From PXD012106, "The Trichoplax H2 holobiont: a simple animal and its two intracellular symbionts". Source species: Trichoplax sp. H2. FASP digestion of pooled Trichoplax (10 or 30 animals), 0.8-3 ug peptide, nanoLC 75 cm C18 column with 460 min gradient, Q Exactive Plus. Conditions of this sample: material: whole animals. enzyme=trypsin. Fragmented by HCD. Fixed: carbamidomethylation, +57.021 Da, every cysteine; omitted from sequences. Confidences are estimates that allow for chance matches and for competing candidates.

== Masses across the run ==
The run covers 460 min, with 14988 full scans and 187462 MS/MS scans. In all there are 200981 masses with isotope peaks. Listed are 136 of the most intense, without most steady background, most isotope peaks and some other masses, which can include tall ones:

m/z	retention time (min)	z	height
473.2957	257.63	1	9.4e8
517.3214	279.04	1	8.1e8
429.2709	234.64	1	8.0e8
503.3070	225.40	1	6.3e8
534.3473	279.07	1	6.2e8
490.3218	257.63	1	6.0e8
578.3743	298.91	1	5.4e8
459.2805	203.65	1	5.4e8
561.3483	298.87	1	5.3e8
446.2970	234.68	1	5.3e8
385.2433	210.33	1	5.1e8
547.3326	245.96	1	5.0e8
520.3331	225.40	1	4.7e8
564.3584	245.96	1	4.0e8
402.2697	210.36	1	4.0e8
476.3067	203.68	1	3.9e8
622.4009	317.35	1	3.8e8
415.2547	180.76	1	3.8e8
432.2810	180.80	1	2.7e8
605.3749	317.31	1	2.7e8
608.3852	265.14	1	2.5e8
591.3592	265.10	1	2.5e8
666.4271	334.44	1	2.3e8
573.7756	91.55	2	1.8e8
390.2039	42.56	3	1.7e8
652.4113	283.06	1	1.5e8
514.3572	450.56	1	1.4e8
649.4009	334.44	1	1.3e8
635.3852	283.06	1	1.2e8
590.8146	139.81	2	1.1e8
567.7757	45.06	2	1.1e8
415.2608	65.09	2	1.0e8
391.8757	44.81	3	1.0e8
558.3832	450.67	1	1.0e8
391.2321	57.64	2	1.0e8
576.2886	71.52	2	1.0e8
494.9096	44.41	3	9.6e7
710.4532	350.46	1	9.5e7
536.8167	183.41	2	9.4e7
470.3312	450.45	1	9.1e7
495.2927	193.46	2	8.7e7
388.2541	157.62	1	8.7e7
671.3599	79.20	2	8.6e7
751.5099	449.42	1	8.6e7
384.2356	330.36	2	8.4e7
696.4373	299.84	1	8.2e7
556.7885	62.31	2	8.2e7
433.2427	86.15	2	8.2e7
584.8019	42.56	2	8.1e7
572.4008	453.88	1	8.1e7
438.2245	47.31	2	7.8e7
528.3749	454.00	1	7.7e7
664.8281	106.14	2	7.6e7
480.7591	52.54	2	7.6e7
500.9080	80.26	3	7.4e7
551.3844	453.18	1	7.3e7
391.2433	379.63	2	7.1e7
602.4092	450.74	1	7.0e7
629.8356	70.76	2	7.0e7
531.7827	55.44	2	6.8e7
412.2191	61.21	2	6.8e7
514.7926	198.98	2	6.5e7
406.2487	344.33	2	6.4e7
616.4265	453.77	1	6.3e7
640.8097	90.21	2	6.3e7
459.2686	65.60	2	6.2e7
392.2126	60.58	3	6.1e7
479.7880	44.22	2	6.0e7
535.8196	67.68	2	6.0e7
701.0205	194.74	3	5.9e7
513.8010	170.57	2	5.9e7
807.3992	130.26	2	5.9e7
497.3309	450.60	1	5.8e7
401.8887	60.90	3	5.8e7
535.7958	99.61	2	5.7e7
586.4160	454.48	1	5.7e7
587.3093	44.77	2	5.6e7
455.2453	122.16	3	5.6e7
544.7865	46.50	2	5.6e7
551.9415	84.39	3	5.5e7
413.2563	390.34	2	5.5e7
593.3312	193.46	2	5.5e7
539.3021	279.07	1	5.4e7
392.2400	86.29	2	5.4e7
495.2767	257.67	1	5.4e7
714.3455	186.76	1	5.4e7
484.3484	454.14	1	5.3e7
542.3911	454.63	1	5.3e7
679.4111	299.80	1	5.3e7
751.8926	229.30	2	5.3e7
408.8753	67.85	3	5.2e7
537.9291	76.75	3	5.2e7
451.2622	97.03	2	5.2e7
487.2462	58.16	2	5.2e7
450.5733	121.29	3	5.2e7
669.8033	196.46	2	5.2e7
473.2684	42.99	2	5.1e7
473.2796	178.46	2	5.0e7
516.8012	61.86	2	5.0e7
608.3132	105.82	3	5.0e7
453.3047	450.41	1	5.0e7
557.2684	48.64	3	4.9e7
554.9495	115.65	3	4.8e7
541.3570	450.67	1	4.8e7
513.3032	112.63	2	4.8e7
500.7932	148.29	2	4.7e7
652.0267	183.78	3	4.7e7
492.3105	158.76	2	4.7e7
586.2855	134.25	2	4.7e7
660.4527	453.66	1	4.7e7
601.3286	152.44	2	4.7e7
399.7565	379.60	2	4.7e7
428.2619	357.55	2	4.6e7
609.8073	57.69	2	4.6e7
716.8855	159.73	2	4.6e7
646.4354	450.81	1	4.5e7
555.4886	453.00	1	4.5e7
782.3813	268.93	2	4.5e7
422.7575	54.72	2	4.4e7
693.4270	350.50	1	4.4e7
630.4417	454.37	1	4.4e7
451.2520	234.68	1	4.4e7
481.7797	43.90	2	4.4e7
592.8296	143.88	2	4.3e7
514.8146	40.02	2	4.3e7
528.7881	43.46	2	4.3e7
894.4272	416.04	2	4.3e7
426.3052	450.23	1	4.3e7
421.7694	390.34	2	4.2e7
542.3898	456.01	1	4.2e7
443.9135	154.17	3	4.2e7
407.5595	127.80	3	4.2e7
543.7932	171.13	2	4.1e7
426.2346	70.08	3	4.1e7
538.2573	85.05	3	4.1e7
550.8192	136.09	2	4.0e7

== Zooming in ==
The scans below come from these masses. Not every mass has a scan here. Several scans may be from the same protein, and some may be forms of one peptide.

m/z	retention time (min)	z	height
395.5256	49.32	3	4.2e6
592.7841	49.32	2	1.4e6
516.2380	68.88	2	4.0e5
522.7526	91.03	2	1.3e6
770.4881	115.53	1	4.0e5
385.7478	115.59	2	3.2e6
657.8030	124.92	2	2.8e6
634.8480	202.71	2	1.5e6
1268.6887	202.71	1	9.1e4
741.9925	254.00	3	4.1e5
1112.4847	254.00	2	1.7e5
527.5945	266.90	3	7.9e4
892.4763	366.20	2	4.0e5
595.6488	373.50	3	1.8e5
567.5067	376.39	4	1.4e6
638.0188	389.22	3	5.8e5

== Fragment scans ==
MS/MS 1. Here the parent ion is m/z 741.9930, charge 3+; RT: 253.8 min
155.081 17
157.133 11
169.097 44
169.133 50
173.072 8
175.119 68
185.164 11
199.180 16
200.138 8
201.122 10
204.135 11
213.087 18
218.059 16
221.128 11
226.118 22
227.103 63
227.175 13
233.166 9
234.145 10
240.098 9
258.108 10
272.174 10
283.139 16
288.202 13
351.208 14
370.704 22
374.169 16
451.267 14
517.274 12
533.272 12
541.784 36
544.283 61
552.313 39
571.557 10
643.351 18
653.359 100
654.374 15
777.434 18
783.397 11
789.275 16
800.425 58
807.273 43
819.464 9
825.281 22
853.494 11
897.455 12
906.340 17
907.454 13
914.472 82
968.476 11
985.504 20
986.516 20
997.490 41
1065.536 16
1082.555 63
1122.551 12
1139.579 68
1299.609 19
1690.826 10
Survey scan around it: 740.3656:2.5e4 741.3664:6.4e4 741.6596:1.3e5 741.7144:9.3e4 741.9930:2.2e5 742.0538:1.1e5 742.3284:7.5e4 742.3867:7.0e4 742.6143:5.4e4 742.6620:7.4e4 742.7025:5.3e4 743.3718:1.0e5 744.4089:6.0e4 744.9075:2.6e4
What it could be: {"AGSGCN(+0.98)GGYVCGPANFTTYLR as its M+1 isotope": "probable"}
Annotated peaks:
int. GP 155.081
int. PA 169.097
y1 175.119
int. GC 218.059
int. GPA 226.118
int. PAN 283.139
y2 288.202
y3 451.267
y9-NH3 2+ 533.272
y9 2+ 541.784
y4 552.313
y5 653.359
y6-NH3 783.397
y6 800.425
b9-H2O 807.273
b9 825.281
b10-H2O 906.340
y7 914.472
y8-NH3 968.476
y8 985.504
y9-NH3 1065.536
y9 1082.555
y10-NH3 1122.551
y10 1139.579
y11 1299.609

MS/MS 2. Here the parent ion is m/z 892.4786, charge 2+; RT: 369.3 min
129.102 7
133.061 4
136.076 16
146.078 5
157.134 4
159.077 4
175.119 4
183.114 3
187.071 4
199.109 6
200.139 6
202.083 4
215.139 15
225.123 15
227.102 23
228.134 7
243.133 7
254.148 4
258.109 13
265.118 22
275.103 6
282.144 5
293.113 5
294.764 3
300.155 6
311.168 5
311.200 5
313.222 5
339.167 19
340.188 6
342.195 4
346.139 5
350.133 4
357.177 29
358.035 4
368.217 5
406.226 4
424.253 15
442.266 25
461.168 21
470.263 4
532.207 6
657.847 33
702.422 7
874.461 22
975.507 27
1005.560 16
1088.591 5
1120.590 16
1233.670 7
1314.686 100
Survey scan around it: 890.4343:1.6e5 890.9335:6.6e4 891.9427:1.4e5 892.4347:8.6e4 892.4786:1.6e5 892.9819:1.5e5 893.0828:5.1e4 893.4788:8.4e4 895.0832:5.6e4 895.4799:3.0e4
What it could be: {"ELGGLPEITGDAIELTR": "secure"}
Annotated peaks:
int. TG 159.077
y1 175.119
int. DA 187.071
int. PE-CO 199.109
a2 215.139
b2-H2O 225.123
int. PE 227.102
int. LGG 228.134
b2 243.133
b3-H2O 282.144
b3 300.155
b4-H2O 339.167
int. LPE 340.188
b4 357.177
a5 442.266
b5 470.263
y12 2+ 657.847
y8 874.461
y9 975.507
y10 1088.591
y12 1314.686
Likely co-fragmented peptide: EYADALDIPFLETSAK (2+), giving b2 293.113, y4 406.226, y9 1005.560, y10 1120.590, y11 1233.670

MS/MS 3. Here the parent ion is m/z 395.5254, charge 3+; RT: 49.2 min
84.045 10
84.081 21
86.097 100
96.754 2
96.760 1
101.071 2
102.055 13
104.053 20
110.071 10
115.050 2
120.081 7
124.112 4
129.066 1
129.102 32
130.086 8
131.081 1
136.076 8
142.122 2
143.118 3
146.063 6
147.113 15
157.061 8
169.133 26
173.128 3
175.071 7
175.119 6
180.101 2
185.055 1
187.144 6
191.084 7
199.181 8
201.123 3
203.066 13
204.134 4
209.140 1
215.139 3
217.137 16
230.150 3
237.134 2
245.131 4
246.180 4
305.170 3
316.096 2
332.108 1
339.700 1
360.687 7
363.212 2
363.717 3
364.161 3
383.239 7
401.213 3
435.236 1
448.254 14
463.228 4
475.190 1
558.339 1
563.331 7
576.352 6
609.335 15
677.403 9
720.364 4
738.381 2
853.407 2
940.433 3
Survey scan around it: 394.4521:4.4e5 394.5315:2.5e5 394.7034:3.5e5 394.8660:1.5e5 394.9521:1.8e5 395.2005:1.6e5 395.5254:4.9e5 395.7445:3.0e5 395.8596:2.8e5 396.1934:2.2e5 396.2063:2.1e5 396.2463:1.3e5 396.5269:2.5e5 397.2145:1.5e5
What it could be: {"IMSDEPEHVK": "secure"}
Annotated peaks:
immonium E-H2O 84.045
immonium K-NH3 84.081
immonium L/I 86.097
immonium E 102.055
immonium M 104.053
immonium H 110.071
y1-H2O 129.102
y1-NH3 130.086
y1 147.113
int. SD-CO 175.071
int. SD-H2O 185.055
int. SD 203.066
int. HV-CO 209.140
a2 217.137
int. HV 237.134
b2 245.131
y2 246.180
y5 2+ 305.170
int. SDE 332.108
y6-H2O 2+ 360.687
int. PEH 364.161
y3 383.239
int. PEHV 463.228
y5 609.335
y6-H2O 720.364
y6 738.381
y7 853.407
y8 940.433

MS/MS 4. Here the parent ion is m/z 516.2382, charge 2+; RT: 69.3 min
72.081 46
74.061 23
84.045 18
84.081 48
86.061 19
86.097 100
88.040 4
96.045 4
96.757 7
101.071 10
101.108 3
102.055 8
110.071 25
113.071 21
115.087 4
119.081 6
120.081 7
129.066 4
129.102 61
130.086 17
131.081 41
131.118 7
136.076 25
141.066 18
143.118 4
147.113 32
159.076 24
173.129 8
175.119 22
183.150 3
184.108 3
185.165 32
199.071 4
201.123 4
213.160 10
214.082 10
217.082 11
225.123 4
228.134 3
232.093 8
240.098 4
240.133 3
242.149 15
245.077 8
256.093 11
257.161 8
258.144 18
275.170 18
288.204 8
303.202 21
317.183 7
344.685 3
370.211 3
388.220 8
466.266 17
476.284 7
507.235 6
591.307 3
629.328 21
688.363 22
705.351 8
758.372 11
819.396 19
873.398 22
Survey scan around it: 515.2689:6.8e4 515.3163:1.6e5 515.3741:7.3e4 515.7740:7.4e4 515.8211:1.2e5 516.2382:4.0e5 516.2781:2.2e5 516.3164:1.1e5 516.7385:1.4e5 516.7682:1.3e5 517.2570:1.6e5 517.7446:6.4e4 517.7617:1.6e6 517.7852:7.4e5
What it could be: {"GTDEYYGVK": "secure"}
Annotated peaks:
immonium V 72.081
immonium T 74.061
immonium E-H2O 84.045
immonium K-NH3 84.081
immonium D 88.040
immonium K 101.108
immonium E 102.055
y1-H2O 129.102
y1-NH3 130.086
a2 131.081
immonium Y 136.076
b2-H2O 141.066
y1 147.113
b2 159.076
y4-NH3 2+ 225.123
b3-H2O 256.093
y3 303.202
y4 466.266
parent-H2O 2+ 507.235
y5 629.328
y6 758.372
y7 873.398

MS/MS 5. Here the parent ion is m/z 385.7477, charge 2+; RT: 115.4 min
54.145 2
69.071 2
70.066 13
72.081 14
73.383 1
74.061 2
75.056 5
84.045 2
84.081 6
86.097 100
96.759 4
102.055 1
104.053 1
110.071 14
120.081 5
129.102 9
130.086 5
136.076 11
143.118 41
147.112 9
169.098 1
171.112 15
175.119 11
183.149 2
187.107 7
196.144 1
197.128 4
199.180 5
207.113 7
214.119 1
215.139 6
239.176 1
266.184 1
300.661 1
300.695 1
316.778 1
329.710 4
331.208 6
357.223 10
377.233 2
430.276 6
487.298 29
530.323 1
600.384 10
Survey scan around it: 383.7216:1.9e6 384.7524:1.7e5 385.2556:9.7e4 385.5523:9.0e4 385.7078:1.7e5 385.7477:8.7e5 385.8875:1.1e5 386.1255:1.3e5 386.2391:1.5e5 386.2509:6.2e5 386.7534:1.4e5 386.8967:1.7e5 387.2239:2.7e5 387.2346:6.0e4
What it could be: {"GIIGVGVR": "secure"}
Annotated peaks:
immonium V 72.081
immonium L/I 86.097
a2 143.118
b2 171.112
y1 175.119
int. GVG 214.119
b3-H2O 266.184
y6 2+ 300.695
y3 331.208
parent-NH3 2+ 377.233
y4 430.276
y5 487.298
y6 600.384

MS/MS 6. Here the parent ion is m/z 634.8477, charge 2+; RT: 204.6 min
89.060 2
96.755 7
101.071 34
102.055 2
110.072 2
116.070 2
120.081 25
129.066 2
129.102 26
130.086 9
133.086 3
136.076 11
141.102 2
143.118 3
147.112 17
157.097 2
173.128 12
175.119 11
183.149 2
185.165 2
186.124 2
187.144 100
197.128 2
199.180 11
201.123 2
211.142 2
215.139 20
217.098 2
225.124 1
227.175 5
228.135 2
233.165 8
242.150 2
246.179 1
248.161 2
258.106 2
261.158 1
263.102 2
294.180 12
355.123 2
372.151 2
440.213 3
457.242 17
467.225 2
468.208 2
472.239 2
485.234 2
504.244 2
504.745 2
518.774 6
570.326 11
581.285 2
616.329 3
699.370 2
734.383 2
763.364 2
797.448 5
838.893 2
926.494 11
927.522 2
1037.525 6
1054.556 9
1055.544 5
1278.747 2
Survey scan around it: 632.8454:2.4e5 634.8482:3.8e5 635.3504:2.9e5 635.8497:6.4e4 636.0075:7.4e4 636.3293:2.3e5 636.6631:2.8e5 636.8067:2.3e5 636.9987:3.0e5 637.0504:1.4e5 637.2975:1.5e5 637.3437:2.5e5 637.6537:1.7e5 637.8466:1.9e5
What it could be: {"TLQENIIYFK": "secure"}
Annotated peaks:
immonium Q 101.071
immonium E 102.055
immonium F 120.081
y1-H2O 129.102
y1-NH3 130.086
immonium Y 136.076
y1 147.112
a2 187.144
b2-H2O 197.128
int. II-CO 199.180
b2 215.139
int. II 227.175
int. NI 228.135
int. LQ 242.150
int. QE 258.106
y2 294.180
int. QEN 372.151
y3-NH3 440.213
y3 457.242
b4 472.239
int. LQEN 485.234
y8-H2O 2+ 518.774
y4 570.326
b6 699.370
y6 797.448
y7 926.494
y8-NH3 1037.525
y8 1054.556

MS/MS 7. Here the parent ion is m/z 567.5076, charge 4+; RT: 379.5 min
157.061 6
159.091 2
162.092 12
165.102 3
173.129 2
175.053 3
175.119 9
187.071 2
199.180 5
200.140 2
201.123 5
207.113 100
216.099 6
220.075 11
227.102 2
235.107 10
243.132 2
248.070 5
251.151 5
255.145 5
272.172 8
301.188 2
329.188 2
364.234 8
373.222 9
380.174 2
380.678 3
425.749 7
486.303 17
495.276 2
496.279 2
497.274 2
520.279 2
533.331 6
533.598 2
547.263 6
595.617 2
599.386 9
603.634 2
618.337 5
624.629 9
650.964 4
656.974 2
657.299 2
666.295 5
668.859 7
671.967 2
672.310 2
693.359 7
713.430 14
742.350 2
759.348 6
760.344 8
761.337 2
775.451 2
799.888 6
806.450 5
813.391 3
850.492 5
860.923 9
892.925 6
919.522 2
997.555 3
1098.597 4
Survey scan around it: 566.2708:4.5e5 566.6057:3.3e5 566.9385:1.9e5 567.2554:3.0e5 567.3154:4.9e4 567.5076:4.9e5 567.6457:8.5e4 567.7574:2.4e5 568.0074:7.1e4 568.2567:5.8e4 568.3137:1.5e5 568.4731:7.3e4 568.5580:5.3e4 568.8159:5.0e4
What it could be: unassigned

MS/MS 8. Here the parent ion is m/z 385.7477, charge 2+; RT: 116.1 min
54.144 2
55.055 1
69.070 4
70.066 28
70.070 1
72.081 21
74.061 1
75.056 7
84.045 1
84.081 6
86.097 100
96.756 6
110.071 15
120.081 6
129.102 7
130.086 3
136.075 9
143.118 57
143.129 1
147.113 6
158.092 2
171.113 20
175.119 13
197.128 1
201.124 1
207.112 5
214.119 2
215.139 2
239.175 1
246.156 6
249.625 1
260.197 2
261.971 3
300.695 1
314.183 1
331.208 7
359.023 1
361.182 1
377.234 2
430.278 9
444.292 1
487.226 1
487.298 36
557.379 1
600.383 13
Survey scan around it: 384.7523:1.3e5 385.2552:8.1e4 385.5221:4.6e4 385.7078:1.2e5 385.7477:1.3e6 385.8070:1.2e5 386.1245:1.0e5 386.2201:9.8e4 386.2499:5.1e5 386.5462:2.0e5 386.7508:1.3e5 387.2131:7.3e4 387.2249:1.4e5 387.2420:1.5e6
The same precursor as scan 5. Recurring here: scan 5's b2, y1, y3, y4, y5, y6 and y6 2+.
What it could be: {"GIIGVGVR": "secure"}
Annotated peaks:
immonium V 72.081
immonium L/I 86.097
a2 143.118
y1-NH3 158.092
b2 171.113
y1 175.119
int. GVG 214.119
y6 2+ 300.695
y3-NH3 314.183
y3 331.208
parent-NH3 2+ 377.234
y4 430.278
y5 487.298
y6 600.383

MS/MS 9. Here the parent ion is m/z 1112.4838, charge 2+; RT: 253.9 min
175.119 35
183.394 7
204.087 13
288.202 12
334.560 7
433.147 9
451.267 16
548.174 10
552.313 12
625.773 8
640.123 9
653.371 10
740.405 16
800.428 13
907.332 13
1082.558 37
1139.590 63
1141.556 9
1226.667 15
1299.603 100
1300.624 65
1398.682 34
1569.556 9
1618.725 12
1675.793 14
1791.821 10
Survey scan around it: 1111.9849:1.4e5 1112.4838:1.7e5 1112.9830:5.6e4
What it could be: {"AGSGCN(+0.98)GGYVCGPANFTTYLR as its M+1 isotope": "probable"}
Annotated peaks:
y1 175.119
y2 288.202
b5 433.147
y3 451.267
b6 548.174
y4 552.313
y5 653.371
y6 800.428
b10-NH3 907.332
y9 1082.558
y10 1139.590
y11 1299.603
y12 1398.682
y15 1675.793

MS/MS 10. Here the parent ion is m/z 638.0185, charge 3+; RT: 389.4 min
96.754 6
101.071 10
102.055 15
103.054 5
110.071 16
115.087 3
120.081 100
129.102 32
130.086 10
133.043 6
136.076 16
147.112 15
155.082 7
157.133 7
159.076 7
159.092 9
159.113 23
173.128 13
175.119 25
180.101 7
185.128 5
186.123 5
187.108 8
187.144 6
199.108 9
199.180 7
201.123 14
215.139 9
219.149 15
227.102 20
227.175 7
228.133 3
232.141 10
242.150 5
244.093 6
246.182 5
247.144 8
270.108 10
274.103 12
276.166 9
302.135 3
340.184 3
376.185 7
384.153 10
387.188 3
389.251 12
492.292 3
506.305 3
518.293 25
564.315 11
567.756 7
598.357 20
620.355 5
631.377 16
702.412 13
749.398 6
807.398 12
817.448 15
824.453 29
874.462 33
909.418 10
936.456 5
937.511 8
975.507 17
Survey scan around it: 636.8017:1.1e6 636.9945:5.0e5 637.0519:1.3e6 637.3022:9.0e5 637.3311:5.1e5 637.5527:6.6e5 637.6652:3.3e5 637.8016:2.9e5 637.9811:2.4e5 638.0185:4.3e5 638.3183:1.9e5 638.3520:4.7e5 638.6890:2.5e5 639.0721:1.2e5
Against scan 2, this peptide measures about 128.09 Da heavier. Recurring here: scan 2's y1, y8 and y9. Moved by the same mass: that scan's b5 to 598.357 (b6 here).
What it could be: {"KELGGLPEITGDAIELTR": "secure"}
Annotated peaks:
immonium E 102.055
y1 175.119
y3-H2O 2+ 186.123
int. LGG 228.133
int. GDA 244.093
int. TGD 274.103
y2 276.166
int. LPE 340.184
int. ITGD 387.188
y3 389.251
y4 518.293
b6 598.357
y5 631.377
y6 702.412
y7 817.448
b8 824.453
y8 874.462
y9 975.507

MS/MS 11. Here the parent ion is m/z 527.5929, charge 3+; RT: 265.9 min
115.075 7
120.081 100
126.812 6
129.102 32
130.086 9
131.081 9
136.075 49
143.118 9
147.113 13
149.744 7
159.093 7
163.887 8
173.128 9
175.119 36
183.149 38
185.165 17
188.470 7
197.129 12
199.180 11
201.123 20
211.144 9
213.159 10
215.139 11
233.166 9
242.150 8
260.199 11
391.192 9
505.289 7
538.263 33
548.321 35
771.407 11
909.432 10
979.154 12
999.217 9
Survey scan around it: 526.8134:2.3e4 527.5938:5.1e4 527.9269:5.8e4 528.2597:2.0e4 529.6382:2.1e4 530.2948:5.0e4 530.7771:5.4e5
What it could be: unassigned

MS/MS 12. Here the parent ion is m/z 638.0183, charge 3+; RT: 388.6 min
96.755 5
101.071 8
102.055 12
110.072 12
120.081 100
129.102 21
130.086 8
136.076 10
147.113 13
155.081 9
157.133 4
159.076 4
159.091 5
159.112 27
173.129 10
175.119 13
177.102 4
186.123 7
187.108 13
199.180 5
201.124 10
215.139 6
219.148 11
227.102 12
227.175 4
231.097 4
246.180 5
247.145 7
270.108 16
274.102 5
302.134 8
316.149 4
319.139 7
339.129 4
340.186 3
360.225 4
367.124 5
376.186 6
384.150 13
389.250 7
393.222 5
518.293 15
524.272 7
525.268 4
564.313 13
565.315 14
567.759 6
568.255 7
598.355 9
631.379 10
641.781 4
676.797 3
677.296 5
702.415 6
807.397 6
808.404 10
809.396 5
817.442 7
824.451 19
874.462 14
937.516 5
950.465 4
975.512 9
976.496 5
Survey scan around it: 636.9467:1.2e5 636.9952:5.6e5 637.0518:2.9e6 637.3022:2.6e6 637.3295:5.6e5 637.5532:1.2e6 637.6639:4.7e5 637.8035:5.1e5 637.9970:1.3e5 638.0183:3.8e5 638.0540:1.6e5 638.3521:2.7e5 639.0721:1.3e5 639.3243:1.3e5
The same precursor as scan 10. The peaks in common include that scan's y1, y3, y4, y5, y6, y7, y8 and y9.
What it could be: {"KELGGLPEITGDAIELTR": "secure"}
Annotated peaks:
immonium E 102.055
y1 175.119
y3-H2O 2+ 186.123
y3 389.250
y4 518.293
b6 598.355
y5 631.379
y6 702.415
y7 817.442
b8 824.451
y8 874.462
y9 975.512

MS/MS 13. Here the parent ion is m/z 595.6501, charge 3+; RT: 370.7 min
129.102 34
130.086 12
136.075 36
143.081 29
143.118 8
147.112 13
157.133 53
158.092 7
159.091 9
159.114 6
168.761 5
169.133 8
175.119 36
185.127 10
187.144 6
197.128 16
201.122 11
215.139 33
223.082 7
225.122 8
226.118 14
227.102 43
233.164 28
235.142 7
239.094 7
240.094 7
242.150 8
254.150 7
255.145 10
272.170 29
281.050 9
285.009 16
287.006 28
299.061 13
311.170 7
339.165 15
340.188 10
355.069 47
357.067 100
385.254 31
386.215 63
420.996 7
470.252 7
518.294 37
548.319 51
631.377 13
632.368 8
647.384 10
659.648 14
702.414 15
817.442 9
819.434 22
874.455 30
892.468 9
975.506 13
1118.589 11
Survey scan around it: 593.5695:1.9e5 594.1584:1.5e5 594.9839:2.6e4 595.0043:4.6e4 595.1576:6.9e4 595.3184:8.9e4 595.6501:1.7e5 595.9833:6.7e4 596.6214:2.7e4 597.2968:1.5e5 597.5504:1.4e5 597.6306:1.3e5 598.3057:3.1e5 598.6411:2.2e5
What it could be: {"ELGGLPEITGDAIELTR as its M+1 isotope": "probable"}
Annotated peaks:
y1-NH3 158.092
y1 175.119
a2 215.139
b2-H2O 225.122
b4-H2O 339.165
int. LPE 340.188
b5 470.252
y4 518.294
y5 631.377
y6 702.414
y7 817.442
y16-NH3 2+ 819.434
y8 874.455
b9-H2O 892.468
y9 975.506

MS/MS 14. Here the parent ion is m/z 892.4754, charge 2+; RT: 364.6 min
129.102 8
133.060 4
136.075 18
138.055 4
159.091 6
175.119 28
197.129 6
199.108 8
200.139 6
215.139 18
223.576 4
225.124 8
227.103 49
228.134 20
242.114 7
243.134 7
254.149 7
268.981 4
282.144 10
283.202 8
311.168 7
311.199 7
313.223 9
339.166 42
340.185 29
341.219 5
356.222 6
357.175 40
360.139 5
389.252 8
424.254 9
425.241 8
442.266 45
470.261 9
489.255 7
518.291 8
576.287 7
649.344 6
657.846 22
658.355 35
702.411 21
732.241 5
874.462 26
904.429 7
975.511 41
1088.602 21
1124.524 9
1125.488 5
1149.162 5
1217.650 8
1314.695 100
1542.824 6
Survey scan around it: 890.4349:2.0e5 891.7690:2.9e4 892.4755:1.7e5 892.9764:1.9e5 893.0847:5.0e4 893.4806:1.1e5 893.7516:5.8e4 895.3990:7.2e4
The same precursor as scan 2, but 5 min earlier. Shared peaks include scan 2's b4, b5, y1, y8, y9, y10, y12 and y12 2+.
What it could be: {"ELGGLPEITGDAIELTR": "secure"}
Annotated peaks:
y1 175.119
int. PE-CO 199.108
a2 215.139
b2-H2O 225.124
int. PE 227.103
int. LGG 228.134
b2 243.134
b3-H2O 282.144
b4-H2O 339.166
int. LPE 340.185
int. LGGL 341.219
b4 357.175
y3 389.252
a5 442.266
b5 470.261
y4 518.291
y12-NH3 2+ 649.344
y12 2+ 657.846
y6 702.411
y8 874.462
y9 975.511
y10 1088.602
y11 1217.650
y12 1314.695

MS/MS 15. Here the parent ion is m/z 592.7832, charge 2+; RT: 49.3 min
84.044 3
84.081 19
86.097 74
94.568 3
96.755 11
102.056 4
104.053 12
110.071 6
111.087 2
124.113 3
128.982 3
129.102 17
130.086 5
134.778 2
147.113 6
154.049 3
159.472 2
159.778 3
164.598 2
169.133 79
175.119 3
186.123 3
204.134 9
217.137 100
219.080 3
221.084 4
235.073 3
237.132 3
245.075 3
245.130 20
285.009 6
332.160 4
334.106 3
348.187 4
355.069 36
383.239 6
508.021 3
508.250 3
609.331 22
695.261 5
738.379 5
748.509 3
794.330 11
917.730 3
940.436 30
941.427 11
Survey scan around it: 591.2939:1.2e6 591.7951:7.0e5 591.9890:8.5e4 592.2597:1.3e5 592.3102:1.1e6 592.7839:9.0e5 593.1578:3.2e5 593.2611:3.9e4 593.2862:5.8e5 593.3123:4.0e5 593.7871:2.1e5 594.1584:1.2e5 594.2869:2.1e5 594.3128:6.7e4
The same neutral mass as scan 3, in a different charge state and at about the same time. Recurring here: scan 3's b2, y1, y3, y5, y6 and y8.
What it could be: {"IMSDEPEHVK": "secure"}
Annotated peaks:
immonium E-H2O 84.044
immonium K-NH3 84.081
immonium L/I 86.097
immonium E 102.056
immonium M 104.053
immonium H 110.071
y1-H2O 129.102
y1-NH3 130.086
y1 147.113
a2 217.137
int. MS 219.080
int. HV 237.132
int. DE 245.075
b2 245.130
b3 332.160
int. MSD 334.106
y3 383.239
y5 609.331
y6 738.379
y8 940.436

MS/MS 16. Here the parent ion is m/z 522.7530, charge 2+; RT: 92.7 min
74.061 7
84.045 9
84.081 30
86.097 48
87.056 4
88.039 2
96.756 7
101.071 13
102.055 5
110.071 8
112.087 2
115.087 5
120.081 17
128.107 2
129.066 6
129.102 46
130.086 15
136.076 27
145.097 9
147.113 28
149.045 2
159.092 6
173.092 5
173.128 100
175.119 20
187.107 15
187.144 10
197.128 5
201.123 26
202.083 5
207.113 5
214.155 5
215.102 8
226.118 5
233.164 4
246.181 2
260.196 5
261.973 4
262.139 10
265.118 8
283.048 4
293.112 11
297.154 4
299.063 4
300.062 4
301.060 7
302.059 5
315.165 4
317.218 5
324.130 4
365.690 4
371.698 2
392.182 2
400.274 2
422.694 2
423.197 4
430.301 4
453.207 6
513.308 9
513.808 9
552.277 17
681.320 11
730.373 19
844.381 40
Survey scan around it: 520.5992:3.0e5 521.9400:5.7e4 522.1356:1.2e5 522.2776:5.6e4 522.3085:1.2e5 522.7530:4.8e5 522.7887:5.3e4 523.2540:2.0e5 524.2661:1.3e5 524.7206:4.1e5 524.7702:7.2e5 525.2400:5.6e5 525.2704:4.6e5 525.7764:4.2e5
What it could be: {"TVYEVYDR": "secure"}
Annotated peaks:
a1 74.061
immonium E-H2O 84.045
immonium D 88.039
immonium E 102.055
immonium R-NH3 112.087
immonium Y 136.076
a2 173.128
y1 175.119
b2 201.123
int. VYE 392.182
y6 2+ 422.694
y3 453.207
y4 552.277
y5 681.320
y6 844.381

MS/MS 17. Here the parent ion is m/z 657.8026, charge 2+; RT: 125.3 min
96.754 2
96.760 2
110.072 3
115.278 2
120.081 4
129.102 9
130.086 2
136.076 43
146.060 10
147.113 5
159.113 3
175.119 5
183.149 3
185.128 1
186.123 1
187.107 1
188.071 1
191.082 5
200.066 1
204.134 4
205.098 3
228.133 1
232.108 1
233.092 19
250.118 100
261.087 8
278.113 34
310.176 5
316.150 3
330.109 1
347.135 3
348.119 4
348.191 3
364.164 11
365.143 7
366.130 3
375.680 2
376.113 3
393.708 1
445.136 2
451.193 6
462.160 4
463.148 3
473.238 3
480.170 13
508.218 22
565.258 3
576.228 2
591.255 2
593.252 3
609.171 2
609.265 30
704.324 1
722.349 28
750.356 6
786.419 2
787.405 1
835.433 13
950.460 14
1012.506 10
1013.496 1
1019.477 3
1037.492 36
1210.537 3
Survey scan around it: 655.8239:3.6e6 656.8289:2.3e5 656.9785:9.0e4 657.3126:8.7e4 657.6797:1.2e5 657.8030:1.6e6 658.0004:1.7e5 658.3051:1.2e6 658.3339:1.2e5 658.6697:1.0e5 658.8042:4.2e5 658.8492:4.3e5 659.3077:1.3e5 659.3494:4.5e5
What it could be: {"NYSDIITGSCGK": "secure"}
Annotated peaks:
y1-H2O 129.102
y1-NH3 130.086
immonium Y 136.076
y1 147.113
y2-H2O 186.123
y2-NH3 187.107
y2 204.134
a2 250.118
b2-NH3 261.087
b2 278.113
int. SDI 316.150
b3-H2O 347.135
b3-NH3 348.119
y3 364.164
b3 365.143
int. YSD 366.130
y4 451.193
b4-H2O 462.160
b4-NH3 463.148
b4 480.170
y5 508.218
a5 565.258
b5-NH3 576.228
y6-H2O 591.255
b5 593.252
y6 609.265
y7 722.349
y8 835.433
y9 950.460
y10-H2O 1019.477
y10 1037.492

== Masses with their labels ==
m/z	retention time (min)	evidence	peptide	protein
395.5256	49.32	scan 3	IMSDEPEHVK	Aminotransferase class I/classII large domain-containing protein (B3S310)
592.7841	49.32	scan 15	IMSDEPEHVK	Aminotransferase class I/classII large domain-containing protein (B3S310)
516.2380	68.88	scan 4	GTDEYYGVK	Aminotransferase class I/classII large domain-containing protein (B3S310)
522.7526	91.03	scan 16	TVYEVYDR	Aminotransferase class I/classII large domain-containing protein (B3S310)
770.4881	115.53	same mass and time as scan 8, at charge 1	GIIGVGVR	Aminotransferase class I/classII large domain-containing protein (B3S310)
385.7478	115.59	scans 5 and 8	GIIGVGVR	Aminotransferase class I/classII large domain-containing protein (B3S310)
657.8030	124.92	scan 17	NYSDIITGSCGK	Aminotransferase class I/classII large domain-containing protein (B3S310)
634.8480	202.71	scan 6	TLQENIIYFK	Aminotransferase class I/classII large domain-containing protein (B3S310)
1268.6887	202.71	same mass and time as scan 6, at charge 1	TLQENIIYFK	Aminotransferase class I/classII large domain-containing protein (B3S310)
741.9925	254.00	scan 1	AGSGCN(+0.98)GGYVCGPANFTTYLR as its M+1 isotope	Aminotransferase class I/classII large domain-containing protein (B3S310)
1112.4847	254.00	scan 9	AGSGCN(+0.98)GGYVCGPANFTTYLR as its M+1 isotope	Aminotransferase class I/classII large domain-containing protein (B3S310)
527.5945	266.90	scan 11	unassigned	-
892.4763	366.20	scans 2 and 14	ELGGLPEITGDAIELTR	Aminotransferase class I/classII large domain-containing protein (B3S310)
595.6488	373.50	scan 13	ELGGLPEITGDAIELTR as its M+1 isotope	Aminotransferase class I/classII large domain-containing protein (B3S310)
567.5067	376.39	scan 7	unassigned	-
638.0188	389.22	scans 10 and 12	KELGGLPEITGDAIELTR	Aminotransferase class I/classII large domain-containing protein (B3S310)

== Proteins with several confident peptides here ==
- Scans 1, 2, 3, 4, 5, 6, 8, 9, 10, 12, 13, 14, 15, 16 and 17: 9 peptides of Aminotransferase class I/classII large domain-containing protein (TRIADDRAFT_58555, B3S310, Trichoplax adhaerens). These scans cover residues 29-70, 96-115, 143-150, 155-162 and 198-215 of its 234 residues.